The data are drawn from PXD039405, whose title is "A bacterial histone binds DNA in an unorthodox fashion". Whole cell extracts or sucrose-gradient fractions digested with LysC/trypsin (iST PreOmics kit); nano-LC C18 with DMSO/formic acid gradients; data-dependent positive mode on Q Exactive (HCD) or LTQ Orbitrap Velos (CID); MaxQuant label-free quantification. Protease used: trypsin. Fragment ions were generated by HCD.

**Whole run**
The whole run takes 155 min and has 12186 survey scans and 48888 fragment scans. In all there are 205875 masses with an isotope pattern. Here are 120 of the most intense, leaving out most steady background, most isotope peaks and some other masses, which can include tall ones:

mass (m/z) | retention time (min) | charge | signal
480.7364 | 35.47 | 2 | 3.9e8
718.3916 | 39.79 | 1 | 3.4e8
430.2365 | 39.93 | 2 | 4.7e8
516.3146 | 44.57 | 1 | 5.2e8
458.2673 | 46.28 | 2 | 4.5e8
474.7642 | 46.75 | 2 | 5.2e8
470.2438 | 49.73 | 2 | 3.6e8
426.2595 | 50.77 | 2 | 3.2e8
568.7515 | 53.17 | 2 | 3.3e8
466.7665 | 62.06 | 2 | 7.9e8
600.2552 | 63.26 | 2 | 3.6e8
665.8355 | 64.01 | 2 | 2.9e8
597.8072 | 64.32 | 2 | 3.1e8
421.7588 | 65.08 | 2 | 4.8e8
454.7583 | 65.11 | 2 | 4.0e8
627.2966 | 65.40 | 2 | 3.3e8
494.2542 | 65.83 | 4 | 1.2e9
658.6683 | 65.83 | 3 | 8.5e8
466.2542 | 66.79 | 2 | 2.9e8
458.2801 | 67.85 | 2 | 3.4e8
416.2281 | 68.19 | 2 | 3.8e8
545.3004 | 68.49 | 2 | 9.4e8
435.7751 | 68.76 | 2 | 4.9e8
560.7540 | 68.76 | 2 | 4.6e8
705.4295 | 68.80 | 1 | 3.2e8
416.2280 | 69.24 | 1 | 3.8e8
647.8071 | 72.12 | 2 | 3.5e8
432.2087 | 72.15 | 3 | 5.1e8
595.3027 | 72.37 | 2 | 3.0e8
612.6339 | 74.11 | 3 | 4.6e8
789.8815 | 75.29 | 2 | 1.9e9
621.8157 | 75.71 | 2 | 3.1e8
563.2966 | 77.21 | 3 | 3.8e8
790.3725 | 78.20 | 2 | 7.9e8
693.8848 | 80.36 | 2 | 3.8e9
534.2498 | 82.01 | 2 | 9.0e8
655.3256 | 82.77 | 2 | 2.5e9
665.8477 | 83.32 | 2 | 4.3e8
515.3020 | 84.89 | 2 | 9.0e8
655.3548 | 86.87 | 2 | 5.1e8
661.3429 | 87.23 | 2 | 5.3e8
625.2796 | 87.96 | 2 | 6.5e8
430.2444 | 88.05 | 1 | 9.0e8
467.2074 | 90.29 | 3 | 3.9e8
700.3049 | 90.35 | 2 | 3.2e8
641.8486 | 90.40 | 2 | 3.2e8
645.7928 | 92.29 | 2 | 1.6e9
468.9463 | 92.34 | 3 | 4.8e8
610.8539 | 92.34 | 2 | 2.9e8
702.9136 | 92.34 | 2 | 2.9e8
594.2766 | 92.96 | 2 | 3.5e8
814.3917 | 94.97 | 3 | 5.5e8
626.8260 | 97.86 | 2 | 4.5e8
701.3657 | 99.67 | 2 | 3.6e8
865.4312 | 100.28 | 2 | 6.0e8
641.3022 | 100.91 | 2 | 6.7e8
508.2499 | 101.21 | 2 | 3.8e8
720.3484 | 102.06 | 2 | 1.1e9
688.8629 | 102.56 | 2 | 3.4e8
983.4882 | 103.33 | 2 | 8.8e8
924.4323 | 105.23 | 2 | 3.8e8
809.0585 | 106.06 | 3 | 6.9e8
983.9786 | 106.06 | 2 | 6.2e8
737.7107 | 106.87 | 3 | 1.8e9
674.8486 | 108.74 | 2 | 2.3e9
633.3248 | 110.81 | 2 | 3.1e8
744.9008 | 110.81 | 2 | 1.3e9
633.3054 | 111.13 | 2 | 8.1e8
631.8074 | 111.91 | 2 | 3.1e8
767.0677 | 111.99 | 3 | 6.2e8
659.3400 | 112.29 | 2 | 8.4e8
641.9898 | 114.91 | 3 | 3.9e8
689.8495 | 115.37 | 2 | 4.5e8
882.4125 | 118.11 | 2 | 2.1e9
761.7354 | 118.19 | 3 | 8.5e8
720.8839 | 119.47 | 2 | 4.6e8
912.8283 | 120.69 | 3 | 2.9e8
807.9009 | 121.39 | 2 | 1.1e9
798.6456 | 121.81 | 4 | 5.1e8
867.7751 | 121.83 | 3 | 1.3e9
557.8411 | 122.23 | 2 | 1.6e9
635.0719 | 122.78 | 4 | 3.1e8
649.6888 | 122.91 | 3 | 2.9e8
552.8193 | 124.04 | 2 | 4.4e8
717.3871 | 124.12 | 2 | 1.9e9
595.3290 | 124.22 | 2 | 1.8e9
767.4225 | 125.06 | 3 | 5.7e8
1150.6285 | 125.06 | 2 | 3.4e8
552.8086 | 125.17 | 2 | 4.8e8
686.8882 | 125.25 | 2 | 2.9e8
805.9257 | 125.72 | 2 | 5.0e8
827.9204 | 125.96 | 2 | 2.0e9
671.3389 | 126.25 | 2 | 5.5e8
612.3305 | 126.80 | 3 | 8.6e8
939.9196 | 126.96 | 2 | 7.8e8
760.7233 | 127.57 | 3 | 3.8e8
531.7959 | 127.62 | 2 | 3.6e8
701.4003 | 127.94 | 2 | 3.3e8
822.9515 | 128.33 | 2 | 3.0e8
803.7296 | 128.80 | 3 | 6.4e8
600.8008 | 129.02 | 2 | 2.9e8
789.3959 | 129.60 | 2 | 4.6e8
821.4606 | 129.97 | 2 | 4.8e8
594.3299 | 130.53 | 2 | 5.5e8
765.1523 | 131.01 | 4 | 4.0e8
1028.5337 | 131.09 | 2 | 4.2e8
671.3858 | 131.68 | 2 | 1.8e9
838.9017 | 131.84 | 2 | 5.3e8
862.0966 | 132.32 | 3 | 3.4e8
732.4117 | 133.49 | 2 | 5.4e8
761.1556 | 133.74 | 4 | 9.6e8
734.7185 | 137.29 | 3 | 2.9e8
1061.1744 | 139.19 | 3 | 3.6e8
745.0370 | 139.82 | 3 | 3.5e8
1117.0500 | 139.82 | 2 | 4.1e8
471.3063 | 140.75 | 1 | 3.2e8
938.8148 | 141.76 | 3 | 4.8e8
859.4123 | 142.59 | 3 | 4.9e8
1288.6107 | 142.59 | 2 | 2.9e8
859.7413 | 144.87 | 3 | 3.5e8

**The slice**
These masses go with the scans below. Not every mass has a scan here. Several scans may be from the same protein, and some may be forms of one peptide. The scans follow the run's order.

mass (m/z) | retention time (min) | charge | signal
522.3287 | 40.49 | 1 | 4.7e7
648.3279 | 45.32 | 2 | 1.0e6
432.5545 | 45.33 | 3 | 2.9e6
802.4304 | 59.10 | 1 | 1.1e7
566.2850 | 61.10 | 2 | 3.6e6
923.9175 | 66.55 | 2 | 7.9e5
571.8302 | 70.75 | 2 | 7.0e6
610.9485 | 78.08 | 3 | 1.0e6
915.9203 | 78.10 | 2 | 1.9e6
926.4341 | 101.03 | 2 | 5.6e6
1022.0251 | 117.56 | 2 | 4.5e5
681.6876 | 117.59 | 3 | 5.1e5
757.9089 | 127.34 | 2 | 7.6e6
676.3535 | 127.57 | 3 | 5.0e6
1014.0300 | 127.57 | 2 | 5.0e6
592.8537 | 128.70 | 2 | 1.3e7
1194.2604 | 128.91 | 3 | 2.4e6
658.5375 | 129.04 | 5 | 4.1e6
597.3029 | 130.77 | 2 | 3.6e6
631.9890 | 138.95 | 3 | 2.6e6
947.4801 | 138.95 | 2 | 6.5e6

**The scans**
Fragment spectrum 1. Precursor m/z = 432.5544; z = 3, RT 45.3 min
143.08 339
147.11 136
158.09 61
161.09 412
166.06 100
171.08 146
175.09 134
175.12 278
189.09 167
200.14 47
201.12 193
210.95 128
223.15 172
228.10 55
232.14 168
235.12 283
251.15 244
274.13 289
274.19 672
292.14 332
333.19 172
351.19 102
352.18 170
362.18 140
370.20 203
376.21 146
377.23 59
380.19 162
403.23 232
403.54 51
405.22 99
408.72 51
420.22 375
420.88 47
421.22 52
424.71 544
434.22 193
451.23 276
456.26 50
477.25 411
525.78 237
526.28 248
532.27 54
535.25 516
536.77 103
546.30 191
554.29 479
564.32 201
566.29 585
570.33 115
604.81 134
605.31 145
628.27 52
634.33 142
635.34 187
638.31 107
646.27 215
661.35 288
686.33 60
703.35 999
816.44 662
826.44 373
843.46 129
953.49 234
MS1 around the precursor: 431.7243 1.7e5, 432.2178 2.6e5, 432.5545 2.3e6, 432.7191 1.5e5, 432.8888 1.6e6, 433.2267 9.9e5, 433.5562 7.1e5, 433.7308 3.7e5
Fragment annotation: {"y1": 175.12, "y2": 274.19, "y3": 403.23, "y4": 566.29, "y5": 703.35, "y5++": 352.18, "y6": 816.44, "y6++": 408.72, "y7": 953.49, "y7++": 477.25, "y8++": 525.78, "y9++": 554.29, "y10++": 604.81, "y10+++": 403.54, "b2": 189.09, "y1-NH3": 158.09, "y5-NH3": 686.33, "b2-H2O": 171.08, "b3-H2O": 228.10, "a2": 161.09, "internal HL-CO": 223.15, "internal PH": 235.12, "internal HL": 251.15, "internal GPH": 292.14, "internal GPHL": 405.22, "y8++ isotope": 526.28, "y10++ isotope": 605.31}
First choice: STGPHLHYEVR [0.99]

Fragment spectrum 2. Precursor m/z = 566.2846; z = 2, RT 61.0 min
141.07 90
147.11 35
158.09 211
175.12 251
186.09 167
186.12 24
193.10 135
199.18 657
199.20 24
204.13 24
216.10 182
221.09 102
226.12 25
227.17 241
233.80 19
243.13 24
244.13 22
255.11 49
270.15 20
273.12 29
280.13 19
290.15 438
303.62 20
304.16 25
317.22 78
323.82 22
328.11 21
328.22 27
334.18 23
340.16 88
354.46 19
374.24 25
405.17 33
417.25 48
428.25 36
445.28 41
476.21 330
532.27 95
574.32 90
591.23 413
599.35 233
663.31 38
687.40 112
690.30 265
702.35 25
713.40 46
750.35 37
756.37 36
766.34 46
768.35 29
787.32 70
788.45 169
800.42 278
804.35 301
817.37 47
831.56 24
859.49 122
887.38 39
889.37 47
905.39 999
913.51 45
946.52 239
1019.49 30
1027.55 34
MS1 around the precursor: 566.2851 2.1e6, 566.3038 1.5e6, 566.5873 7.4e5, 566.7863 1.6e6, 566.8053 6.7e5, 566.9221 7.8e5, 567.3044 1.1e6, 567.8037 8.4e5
Fragment annotation: {"y1": 175.12, "y2": 290.15, "y3": 405.17, "y4": 476.21, "y5": 591.23, "y6": 690.30, "y7": 804.35, "y8": 905.39, "b2": 227.17, "b3": 328.22, "y1-NH3": 158.09, "y2-NH3": 273.12, "y7-NH3": 787.32, "y8-H2O": 887.38, "a2": 199.18, "internal TN": 216.10, "internal ITNV": 428.25}
First choice: LITNVDADDR [0.99]

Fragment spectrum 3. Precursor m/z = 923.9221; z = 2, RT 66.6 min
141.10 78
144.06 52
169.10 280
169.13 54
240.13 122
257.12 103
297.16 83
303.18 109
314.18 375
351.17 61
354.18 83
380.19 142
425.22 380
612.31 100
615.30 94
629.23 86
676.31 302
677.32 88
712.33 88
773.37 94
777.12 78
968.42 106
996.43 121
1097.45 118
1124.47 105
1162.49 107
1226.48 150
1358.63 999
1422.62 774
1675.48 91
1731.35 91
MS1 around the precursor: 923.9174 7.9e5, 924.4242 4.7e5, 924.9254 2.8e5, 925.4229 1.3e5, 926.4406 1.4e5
Fragment annotation: {"y2": 303.18, "y5": 676.31, "y7": 968.42, "y8": 1097.45, "y9": 1226.48, "y11": 1422.62, "b2": 169.10, "b3": 240.13, "b4": 297.16, "b5": 425.22, "y5-CH4SO": 612.31, "y9-CH4SO": 1162.49, "a2": 141.10, "internal AGQ": 257.12, "internal AGQP": 354.18}
First choice: PAAGQPVEEYEPM(ox)EQR [0.99]

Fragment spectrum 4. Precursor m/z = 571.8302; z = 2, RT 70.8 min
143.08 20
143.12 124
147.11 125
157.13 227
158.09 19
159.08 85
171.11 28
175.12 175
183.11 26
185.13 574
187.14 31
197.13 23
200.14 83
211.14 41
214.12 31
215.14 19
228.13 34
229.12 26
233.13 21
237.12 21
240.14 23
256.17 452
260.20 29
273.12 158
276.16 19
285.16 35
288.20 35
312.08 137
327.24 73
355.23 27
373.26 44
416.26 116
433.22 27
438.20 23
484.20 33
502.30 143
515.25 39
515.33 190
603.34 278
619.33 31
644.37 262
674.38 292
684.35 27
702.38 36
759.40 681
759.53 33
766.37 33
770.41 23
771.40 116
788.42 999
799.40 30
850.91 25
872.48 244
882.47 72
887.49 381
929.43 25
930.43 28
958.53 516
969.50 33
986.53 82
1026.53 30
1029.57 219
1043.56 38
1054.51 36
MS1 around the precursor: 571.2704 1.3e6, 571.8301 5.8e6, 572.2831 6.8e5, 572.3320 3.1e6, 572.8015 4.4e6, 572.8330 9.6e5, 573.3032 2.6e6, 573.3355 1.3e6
Fragment annotation: {"y1": 175.12, "y3": 373.26, "y4": 502.30, "y5": 603.34, "y6": 674.38, "y7": 788.42, "y8": 887.49, "y9": 958.53, "y10": 1029.57, "b2": 185.13, "b3": 256.17, "b4": 355.23, "y1-NH3": 158.09, "y7-NH3": 771.40, "a2": 157.13, "a4": 327.24, "internal AA": 143.08, "internal AV-CO": 143.12, "internal AV": 171.11, "internal VN": 214.12, "internal EV": 229.12, "internal AVN": 285.16}
First choice: IAAVNATEVVR [0.99]
Likely also present: TGNLDEVQIR (2+, m/z 572.80): b2 159.08, b3 273.12, y2 288.20, y3 416.26, y4 515.33, y5 644.37, y6 759.40, y7 872.48, y8 986.53

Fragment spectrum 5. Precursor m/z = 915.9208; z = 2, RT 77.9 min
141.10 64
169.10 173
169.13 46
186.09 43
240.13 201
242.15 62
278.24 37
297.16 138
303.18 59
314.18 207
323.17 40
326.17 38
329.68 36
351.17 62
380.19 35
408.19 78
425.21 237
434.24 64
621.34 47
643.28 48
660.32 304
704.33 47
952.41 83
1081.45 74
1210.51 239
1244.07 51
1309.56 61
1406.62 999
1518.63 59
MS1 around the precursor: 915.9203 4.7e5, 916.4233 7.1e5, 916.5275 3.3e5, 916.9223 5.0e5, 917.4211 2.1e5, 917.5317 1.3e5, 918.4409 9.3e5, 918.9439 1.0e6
Relative to scan 3, this peptide measures about 16.00 Da lighter. Recurring here: scan 3's b2, b3, b4, b5 and y2. Moved by the same mass: scan 3's y5 to 660.32, y7 to 952.41, y8 to 1081.45, y9 to 1210.51, y11 to 1406.62.
Fragment annotation: {"y2": 303.18, "y5": 660.32, "y7": 952.41, "y8": 1081.45, "y9": 1210.51, "y10": 1309.56, "y11": 1406.62, "b2": 169.10, "b3": 240.13, "b4": 297.16, "b5": 425.21, "b7": 621.34, "y5-NH3": 643.28, "b5-NH3": 408.19, "a2": 141.10, "internal GQ": 186.09, "internal PVE": 326.17}
First choice: PAAGQPVEEYEPMEQR [0.99]

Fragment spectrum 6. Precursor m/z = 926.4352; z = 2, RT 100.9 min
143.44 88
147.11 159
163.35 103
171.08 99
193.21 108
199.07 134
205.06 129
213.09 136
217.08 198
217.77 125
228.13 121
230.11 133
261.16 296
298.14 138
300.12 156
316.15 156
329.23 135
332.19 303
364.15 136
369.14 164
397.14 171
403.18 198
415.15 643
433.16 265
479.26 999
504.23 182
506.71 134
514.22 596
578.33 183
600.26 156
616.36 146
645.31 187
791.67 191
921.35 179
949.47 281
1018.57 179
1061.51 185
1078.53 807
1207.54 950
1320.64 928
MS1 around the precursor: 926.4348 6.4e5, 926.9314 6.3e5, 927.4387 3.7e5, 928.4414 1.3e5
Fragment annotation: {"y1": 147.11, "y2": 261.16, "y3": 332.19, "y4": 479.26, "y5": 578.33, "y8": 949.47, "y9": 1078.53, "y11": 1320.64, "b2": 217.08, "b4": 433.16, "b6": 645.31, "b2-H2O": 199.07, "b3-H2O": 300.12, "b4-H2O": 415.15, "b5-H2O": 514.22, "internal QV": 228.13, "internal TDV-H2O": 298.14, "internal TDV": 316.15, "internal STDV": 403.18}
First choice: ESTDVLEEQDQVFANK [0.99]

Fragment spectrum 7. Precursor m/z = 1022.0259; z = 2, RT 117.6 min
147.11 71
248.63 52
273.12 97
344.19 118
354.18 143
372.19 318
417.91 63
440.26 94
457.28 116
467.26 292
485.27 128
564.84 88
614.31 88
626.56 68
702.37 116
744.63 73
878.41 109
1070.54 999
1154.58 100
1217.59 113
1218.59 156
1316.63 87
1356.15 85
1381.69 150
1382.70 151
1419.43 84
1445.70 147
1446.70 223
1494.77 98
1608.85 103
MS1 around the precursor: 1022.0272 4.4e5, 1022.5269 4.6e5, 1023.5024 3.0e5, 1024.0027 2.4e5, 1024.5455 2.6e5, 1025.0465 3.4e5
Fragment annotation: {"y6": 702.37, "y11": 1217.59, "y12": 1316.63, "y13": 1445.70, "b4": 273.12, "b5": 372.19, "b6": 485.27, "b11": 1070.54, "y13-CH4SO": 1381.69, "b5-H2O": 354.18, "b6-H2O": 467.26, "a5": 344.19, "a6": 457.28, "y11 isotope": 1218.59, "y13-CH4SO isotope": 1382.70, "y13 isotope": 1446.70}
First choice: SAGGVLIEVM(ox)PGVDEAVVER [0.90]

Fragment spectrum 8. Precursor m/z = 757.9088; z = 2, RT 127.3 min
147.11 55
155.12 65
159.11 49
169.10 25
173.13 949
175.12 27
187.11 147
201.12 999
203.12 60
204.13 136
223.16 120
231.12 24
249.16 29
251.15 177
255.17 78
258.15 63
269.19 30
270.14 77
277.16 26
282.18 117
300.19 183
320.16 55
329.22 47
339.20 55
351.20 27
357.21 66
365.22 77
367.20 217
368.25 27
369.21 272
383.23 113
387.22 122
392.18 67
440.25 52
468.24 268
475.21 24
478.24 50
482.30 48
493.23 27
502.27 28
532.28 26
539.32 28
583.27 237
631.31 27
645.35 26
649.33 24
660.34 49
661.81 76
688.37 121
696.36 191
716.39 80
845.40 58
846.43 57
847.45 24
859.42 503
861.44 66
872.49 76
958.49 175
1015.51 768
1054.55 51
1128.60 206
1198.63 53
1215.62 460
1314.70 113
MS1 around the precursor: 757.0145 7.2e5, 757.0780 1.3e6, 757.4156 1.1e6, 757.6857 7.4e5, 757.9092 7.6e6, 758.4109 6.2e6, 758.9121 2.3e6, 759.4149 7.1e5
Fragment annotation: {"y1": 147.11, "y2": 204.13, "y3": 367.20, "y4": 468.24, "y5": 583.27, "y6": 696.36, "y7": 859.42, "y8": 958.49, "y9": 1015.51, "y10": 1128.60, "y11": 1215.62, "y12": 1314.70, "b2": 201.12, "b3": 300.19, "b4": 387.22, "y2-NH3": 187.11, "b3-H2O": 282.18, "b4-H2O": 369.21, "b5-H2O": 482.30, "b6-H2O": 539.32, "a2": 173.13, "internal YL-CO": 249.16, "internal SLG": 258.15, "internal YL": 277.16, "internal GVY": 320.16, "internal VSLG": 357.21, "internal YLD": 392.18, "internal YLDT": 493.23}
First choice: SLVSLGVYLDTYGK [0.99]

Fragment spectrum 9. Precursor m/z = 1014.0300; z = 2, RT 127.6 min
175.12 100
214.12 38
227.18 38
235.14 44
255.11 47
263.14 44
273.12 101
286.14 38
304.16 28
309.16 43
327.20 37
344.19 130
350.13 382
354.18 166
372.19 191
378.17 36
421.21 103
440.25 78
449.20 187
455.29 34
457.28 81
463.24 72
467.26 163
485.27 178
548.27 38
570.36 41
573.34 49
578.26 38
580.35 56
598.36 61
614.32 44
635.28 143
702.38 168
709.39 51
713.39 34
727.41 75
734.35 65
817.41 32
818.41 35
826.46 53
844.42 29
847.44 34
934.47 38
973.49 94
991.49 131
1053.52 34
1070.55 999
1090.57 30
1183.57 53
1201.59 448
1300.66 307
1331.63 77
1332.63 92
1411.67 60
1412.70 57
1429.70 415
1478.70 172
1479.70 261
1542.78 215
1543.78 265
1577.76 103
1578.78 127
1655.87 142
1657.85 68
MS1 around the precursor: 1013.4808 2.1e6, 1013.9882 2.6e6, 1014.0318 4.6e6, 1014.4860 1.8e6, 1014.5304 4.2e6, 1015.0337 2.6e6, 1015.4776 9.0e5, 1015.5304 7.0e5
Against scan 7, this peptide measures about 15.99 Da lighter. Shared peaks include scan 7's b4, b5, b6 and y6. Shifted by that mass: scan 7's y11 to 1201.59, y12 to 1300.66, y13 to 1429.70.
Fragment annotation: {"y1": 175.12, "y2": 304.16, "y5": 573.34, "y6": 702.38, "y7": 817.41, "y9": 973.49, "y10": 1070.55, "y11": 1201.59, "y12": 1300.66, "y13": 1429.70, "y14": 1542.78, "y15": 1655.87, "b4": 273.12, "b5": 372.19, "b6": 485.27, "b7": 598.36, "b9": 826.46, "y10-NH3": 1053.52, "y11-H2O": 1183.57, "y13-H2O": 1411.67, "b4-H2O": 255.11, "b5-H2O": 354.18, "b6-H2O": 467.26, "b7-H2O": 580.35, "b8-H2O": 709.39, "a5": 344.19, "a6": 457.28, "a7": 570.36, "internal GGV": 214.12, "internal LI": 227.18, "internal GGVL": 327.20, "internal VLIE": 455.29, "y14 isotope": 1543.78}
First choice: SAGGVLIEVMPGVDEAVVER [0.99]

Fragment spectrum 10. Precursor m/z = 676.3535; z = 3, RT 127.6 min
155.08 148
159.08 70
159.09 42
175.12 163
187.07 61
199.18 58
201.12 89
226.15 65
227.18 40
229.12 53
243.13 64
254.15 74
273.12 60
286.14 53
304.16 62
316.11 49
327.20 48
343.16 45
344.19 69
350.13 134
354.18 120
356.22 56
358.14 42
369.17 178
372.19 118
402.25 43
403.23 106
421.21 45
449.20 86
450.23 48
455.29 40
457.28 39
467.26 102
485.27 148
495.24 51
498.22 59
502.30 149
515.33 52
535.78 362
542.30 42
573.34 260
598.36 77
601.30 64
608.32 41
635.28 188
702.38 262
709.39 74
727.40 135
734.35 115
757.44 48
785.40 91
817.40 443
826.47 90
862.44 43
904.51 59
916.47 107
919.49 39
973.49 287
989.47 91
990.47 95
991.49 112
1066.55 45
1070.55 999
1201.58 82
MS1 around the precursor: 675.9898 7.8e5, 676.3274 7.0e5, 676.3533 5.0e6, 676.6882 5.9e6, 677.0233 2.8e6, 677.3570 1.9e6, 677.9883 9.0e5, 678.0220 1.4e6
The same neutral mass as scan 9, in a different charge state and at about the same time. The peaks in common include scan 9's y1, y2, y5, y6, y7, y9, y10 and y11.
Fragment annotation: {"y1": 175.12, "y2": 304.16, "y3": 403.23, "y4": 502.30, "y5": 573.34, "y6": 702.38, "y7": 817.40, "y8": 916.47, "y9": 973.49, "y10": 1070.55, "y10++": 535.78, "y11": 1201.58, "y11++": 601.30, "b2": 159.08, "b4": 273.12, "b5": 372.19, "b6": 485.27, "b7": 598.36, "b8": 727.40, "b9": 826.47, "b5-H2O": 354.18, "b6-H2O": 467.26, "b8-H2O": 709.39, "a5": 344.19, "a6": 457.28, "internal PG": 155.08, "internal LI-CO": 199.18, "internal EV-CO": 201.12, "internal LI": 227.18, "internal EV": 229.12, "internal IE": 243.13, "internal PGV": 254.15, "internal DEA": 316.11, "internal GGVL": 327.20, "internal LIE": 356.22, "internal PGVD": 369.17, "internal VLIE": 455.29, "internal PGVDE": 498.22}
First choice: SAGGVLIEVMPGVDEAVVER [0.99]

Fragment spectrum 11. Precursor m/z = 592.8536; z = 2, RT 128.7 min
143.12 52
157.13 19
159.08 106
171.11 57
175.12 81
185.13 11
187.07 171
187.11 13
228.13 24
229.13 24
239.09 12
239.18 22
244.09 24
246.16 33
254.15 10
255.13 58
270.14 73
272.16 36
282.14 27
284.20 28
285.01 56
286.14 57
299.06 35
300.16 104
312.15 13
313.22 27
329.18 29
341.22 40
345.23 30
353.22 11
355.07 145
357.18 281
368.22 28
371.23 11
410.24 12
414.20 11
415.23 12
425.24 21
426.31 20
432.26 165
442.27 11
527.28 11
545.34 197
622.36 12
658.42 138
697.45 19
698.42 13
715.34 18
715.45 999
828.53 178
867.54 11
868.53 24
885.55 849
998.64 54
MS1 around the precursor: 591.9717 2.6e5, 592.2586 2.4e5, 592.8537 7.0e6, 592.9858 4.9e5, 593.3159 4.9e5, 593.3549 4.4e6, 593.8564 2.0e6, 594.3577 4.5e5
Fragment annotation: {"y1": 175.12, "y2": 246.16, "y3": 345.23, "y4": 432.26, "y5": 545.34, "y6": 658.42, "y7": 715.45, "y8": 828.53, "y9": 885.55, "y10": 998.64, "b2": 187.07, "b3": 300.16, "b4": 357.18, "b6": 527.28, "y2-NH3": 229.13, "y4-NH3": 415.23, "y7-NH3": 698.42, "y9-H2O": 867.54, "y9-NH3": 868.53, "b3-H2O": 282.14, "b7-H2O": 622.36, "a2": 159.08, "a3": 272.16, "a4": 329.18, "internal IG-CO": 143.12, "internal AI-CO": 157.13, "internal IG": 171.11, "internal AI": 185.13, "internal SV": 187.11, "internal GIG": 228.13, "internal IGI": 284.20, "internal IGIG": 341.22, "internal GLLS": 371.23}
First choice: DAIGIGLLSVAR [0.99]

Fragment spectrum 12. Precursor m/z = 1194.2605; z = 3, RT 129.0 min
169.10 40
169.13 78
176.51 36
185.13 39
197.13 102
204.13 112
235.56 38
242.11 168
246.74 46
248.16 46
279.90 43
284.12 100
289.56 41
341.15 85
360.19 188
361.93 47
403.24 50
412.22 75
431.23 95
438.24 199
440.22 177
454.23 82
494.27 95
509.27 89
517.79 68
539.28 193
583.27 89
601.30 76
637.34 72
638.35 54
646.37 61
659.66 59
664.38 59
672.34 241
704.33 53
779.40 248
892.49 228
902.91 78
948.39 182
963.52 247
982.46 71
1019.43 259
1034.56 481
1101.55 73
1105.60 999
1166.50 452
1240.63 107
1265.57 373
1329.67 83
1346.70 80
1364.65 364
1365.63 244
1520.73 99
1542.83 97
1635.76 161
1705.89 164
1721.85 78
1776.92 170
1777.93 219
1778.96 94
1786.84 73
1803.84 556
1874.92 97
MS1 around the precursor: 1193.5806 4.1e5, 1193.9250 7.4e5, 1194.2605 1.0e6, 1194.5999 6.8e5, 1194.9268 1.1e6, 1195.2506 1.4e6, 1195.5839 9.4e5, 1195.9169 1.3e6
Fragment annotation: {"y2": 204.13, "y4": 454.23, "y5": 583.27, "y8": 948.39, "y9": 1019.43, "y10": 1166.50, "y11": 1265.57, "y12": 1364.65, "y14": 1520.73, "y15": 1635.76, "y17": 1803.84, "b5": 494.27, "b7": 664.38, "b8": 779.40, "b9": 892.49, "b10": 963.52, "b11": 1034.56, "b11++": 517.79, "b12": 1105.60, "b15": 1346.70, "b17": 1542.83, "b18": 1705.89, "b19": 1776.92, "y6-NH3++": 341.15, "y17-NH3": 1786.84, "b7-H2O": 646.37, "internal AP": 169.10, "internal PV-CO": 169.13, "internal AL": 185.13, "internal PV": 197.13, "internal PGS": 242.11, "internal PAD": 284.12, "internal PVY": 360.19, "internal PVYA": 431.23, "internal PGSPV": 438.24, "internal PADGVV": 539.28, "internal PGSPVY": 601.30, "b19 isotope": 1777.93}
First choice: TALHAGLDIAAAPGSPVYAPADGVVVFASYDESYGK picked at isotope +1 [0.99]

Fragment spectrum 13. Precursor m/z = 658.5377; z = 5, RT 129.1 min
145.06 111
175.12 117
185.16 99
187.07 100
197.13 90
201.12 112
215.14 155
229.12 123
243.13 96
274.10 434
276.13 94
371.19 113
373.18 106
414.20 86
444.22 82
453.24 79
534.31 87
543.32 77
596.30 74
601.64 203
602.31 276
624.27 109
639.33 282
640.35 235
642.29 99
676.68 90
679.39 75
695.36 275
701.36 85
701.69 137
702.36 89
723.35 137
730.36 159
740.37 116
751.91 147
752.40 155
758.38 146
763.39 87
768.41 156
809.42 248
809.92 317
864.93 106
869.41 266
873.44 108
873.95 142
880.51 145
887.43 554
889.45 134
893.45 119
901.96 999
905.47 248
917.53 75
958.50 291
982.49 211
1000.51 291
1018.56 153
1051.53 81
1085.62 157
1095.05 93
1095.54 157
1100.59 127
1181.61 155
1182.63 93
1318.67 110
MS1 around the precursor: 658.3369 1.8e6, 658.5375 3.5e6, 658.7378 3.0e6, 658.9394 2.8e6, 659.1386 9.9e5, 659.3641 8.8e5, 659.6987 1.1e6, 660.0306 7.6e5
Fragment annotation: {"y1": 175.12, "y5": 640.35, "y6": 768.41, "y7": 905.47, "y7++": 453.24, "y8": 1018.56, "y9": 1181.61, "y10": 1318.67, "y11++": 695.36, "y12++": 751.91, "y13++": 809.42, "y14++": 873.44, "y15++": 901.96, "y15+++": 601.64, "y16++": 958.50, "y16+++": 639.33, "y18++": 1051.53, "y18+++": 701.36, "y19++": 1095.05, "y19+++": 730.36, "y20+++": 763.39, "b3": 373.18, "b7": 758.38, "b8": 887.43, "b9": 1000.51, "y14-NH3++": 864.93, "y15-NH3++": 893.45, "b6-NH3": 642.29, "b7-H2O": 740.37, "b8-H2O": 869.41, "b9-H2O": 982.49, "internal SG": 145.06, "internal GE": 187.07, "internal TV": 201.12, "internal EL-CO": 215.14, "internal VE": 229.12, "internal EL": 243.13, "internal SGE": 274.10, "internal FQ": 276.13, "internal IGQD": 414.20, "y18+++ isotope": 701.69, "y12++ isotope": 752.40, "y13++ isotope": 809.92, "y14++ isotope": 873.95, "y19++ isotope": 1095.54}
First choice: QPFQGTVELVSGEIGQDIAHYLHQSHQIR picked at isotope +1 [0.90]

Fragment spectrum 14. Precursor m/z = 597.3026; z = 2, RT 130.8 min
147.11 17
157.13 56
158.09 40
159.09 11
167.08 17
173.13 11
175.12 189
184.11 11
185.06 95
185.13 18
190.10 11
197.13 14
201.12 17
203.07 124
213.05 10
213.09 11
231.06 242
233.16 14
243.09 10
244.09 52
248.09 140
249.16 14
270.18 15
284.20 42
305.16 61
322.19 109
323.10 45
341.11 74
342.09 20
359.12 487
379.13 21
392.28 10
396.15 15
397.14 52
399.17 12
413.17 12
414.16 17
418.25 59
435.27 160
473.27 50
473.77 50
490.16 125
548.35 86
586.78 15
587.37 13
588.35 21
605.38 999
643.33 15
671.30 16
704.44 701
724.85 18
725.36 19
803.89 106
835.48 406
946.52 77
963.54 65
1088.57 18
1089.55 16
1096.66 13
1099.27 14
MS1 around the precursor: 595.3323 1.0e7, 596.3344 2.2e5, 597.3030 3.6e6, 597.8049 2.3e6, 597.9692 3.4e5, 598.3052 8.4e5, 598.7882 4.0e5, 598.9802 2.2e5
Fragment annotation: {"y1": 175.12, "y2": 322.19, "y3": 435.27, "y4": 548.35, "y5": 605.38, "y6": 704.44, "y7": 835.48, "y7++": 418.25, "y8": 963.54, "b2": 231.06, "b3": 359.12, "b4": 490.16, "y1-NH3": 158.09, "y2-NH3": 305.16, "y5-NH3": 588.35, "y8-NH3": 946.52, "b2-H2O": 213.05, "b3-H2O": 341.11, "b3-NH3": 342.09, "a2": 203.07, "internal DQ": 244.09, "internal VGL": 270.18, "internal GLL": 284.20}
First choice: DDQMVGLLFR [0.99]

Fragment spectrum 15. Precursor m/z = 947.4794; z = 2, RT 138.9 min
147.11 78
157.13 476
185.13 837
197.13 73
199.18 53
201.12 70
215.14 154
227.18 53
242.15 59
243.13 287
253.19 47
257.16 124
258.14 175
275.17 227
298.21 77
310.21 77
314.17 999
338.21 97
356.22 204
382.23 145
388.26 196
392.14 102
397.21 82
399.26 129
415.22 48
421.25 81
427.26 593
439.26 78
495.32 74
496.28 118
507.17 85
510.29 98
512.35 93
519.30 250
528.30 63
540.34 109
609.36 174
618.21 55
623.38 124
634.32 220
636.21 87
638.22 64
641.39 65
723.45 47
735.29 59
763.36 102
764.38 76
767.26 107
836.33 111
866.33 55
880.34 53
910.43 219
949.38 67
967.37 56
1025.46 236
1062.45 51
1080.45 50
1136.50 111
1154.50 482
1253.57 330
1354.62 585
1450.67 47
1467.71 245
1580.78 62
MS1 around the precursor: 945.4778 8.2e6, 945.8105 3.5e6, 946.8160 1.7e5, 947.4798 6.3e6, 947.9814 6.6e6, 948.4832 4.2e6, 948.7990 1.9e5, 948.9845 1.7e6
Fragment annotation: {"y1": 147.11, "y2": 275.17, "y3": 388.26, "y4": 519.30, "y5": 634.32, "y6": 763.36, "y7": 910.43, "y8": 1025.46, "y9": 1154.50, "y10": 1253.57, "y11": 1354.62, "y12": 1467.71, "y13": 1580.78, "b2": 185.13, "b3": 314.17, "b4": 427.26, "b5": 540.34, "b6": 641.39, "y2-H2O": 257.16, "y2-NH3": 258.14, "y9-H2O": 1136.50, "y12-NH3": 1450.67, "b6-H2O": 623.38, "a2": 157.13, "a4": 399.26, "a5": 512.35, "internal LT-H2O": 197.13, "internal LL-CO": 199.18, "internal TV": 201.12, "internal LT": 215.14, "internal LL": 227.18, "internal IQ": 242.15, "internal LE": 243.13, "internal LEL-H2O": 338.21, "internal LEL": 356.22, "internal EDF": 392.14, "internal DFED": 507.17}
First choice: ALELLTVEDFEDMIQK [0.99]

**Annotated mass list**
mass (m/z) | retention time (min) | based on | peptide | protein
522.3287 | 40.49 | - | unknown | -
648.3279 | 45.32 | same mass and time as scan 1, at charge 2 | STGPHLHYEVR | Cell wall-binding protein associated metalloendopeptidase (Q6MQR2)
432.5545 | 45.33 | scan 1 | STGPHLHYEVR | Cell wall-binding protein associated metalloendopeptidase (Q6MQR2)
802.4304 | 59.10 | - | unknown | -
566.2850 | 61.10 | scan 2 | LITNVDADDR | Cell wall-binding protein associated metalloendopeptidase (Q6MQR2)
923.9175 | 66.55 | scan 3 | PAAGQPVEEYEPM(ox)EQR | Cell wall-binding protein associated metalloendopeptidase (Q6MQR2)
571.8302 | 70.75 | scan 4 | IAAVNATEVVR | Heat-shock protein HSP33 homologue (Q6MNJ8)
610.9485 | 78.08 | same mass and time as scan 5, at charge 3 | PAAGQPVEEYEPMEQR | Cell wall-binding protein associated metalloendopeptidase (Q6MQR2)
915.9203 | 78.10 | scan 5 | PAAGQPVEEYEPMEQR | Cell wall-binding protein associated metalloendopeptidase (Q6MQR2)
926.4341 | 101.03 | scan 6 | ESTDVLEEQDQVFANK | Cell wall-binding protein associated metalloendopeptidase (Q6MQR2)
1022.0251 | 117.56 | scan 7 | SAGGVLIEVM(ox)PGVDEAVVER | Heat-shock protein HSP33 homologue (Q6MNJ8)
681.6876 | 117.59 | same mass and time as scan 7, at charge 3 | SAGGVLIEVM(ox)PGVDEAVVER | Heat-shock protein HSP33 homologue (Q6MNJ8)
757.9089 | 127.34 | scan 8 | SLVSLGVYLDTYGK | Heat-shock protein HSP33 homologue (Q6MNJ8)
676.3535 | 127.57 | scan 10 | SAGGVLIEVMPGVDEAVVER | Heat-shock protein HSP33 homologue (Q6MNJ8)
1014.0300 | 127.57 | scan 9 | SAGGVLIEVMPGVDEAVVER | Heat-shock protein HSP33 homologue (Q6MNJ8)
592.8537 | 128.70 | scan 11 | DAIGIGLLSVAR | Heat-shock protein HSP33 homologue (Q6MNJ8)
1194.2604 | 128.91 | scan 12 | TALHAGLDIAAAPGSPVYAPADGVVVFASYDESYGK picked at isotope +1 | Cell wall-binding protein associated metalloendopeptidase (Q6MQR2)
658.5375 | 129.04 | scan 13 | QPFQGTVELVSGEIGQDIAHYLHQSHQIR picked at isotope +1 | Heat-shock protein HSP33 homologue (Q6MNJ8)
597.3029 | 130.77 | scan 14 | DDQMVGLLFR | Heat-shock protein HSP33 homologue (Q6MNJ8)
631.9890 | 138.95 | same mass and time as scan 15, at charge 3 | ALELLTVEDFEDMIQK | Heat-shock protein HSP33 homologue (Q6MNJ8)
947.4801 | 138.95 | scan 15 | ALELLTVEDFEDMIQK | Heat-shock protein HSP33 homologue (Q6MNJ8)

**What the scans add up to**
- Scans 1, 2, 3, 5, 6 and 12: 5 peptides of Cell wall-binding protein associated metalloendopeptidase (Bd0398, Q6MQR2). These scans cover residues 99-108, 118-149, 231-266 and 309-319 of its 334 residues.
- Scans 4, 7, 8, 9, 10, 11, 13, 14 and 15: 7 peptides of Heat-shock protein HSP33 homologue (Bd1255, Q6MNJ8). These scans cover residues 18-28, 60-69, 109-120, 127-169, 172-191 and 249-264 of its 299 residues.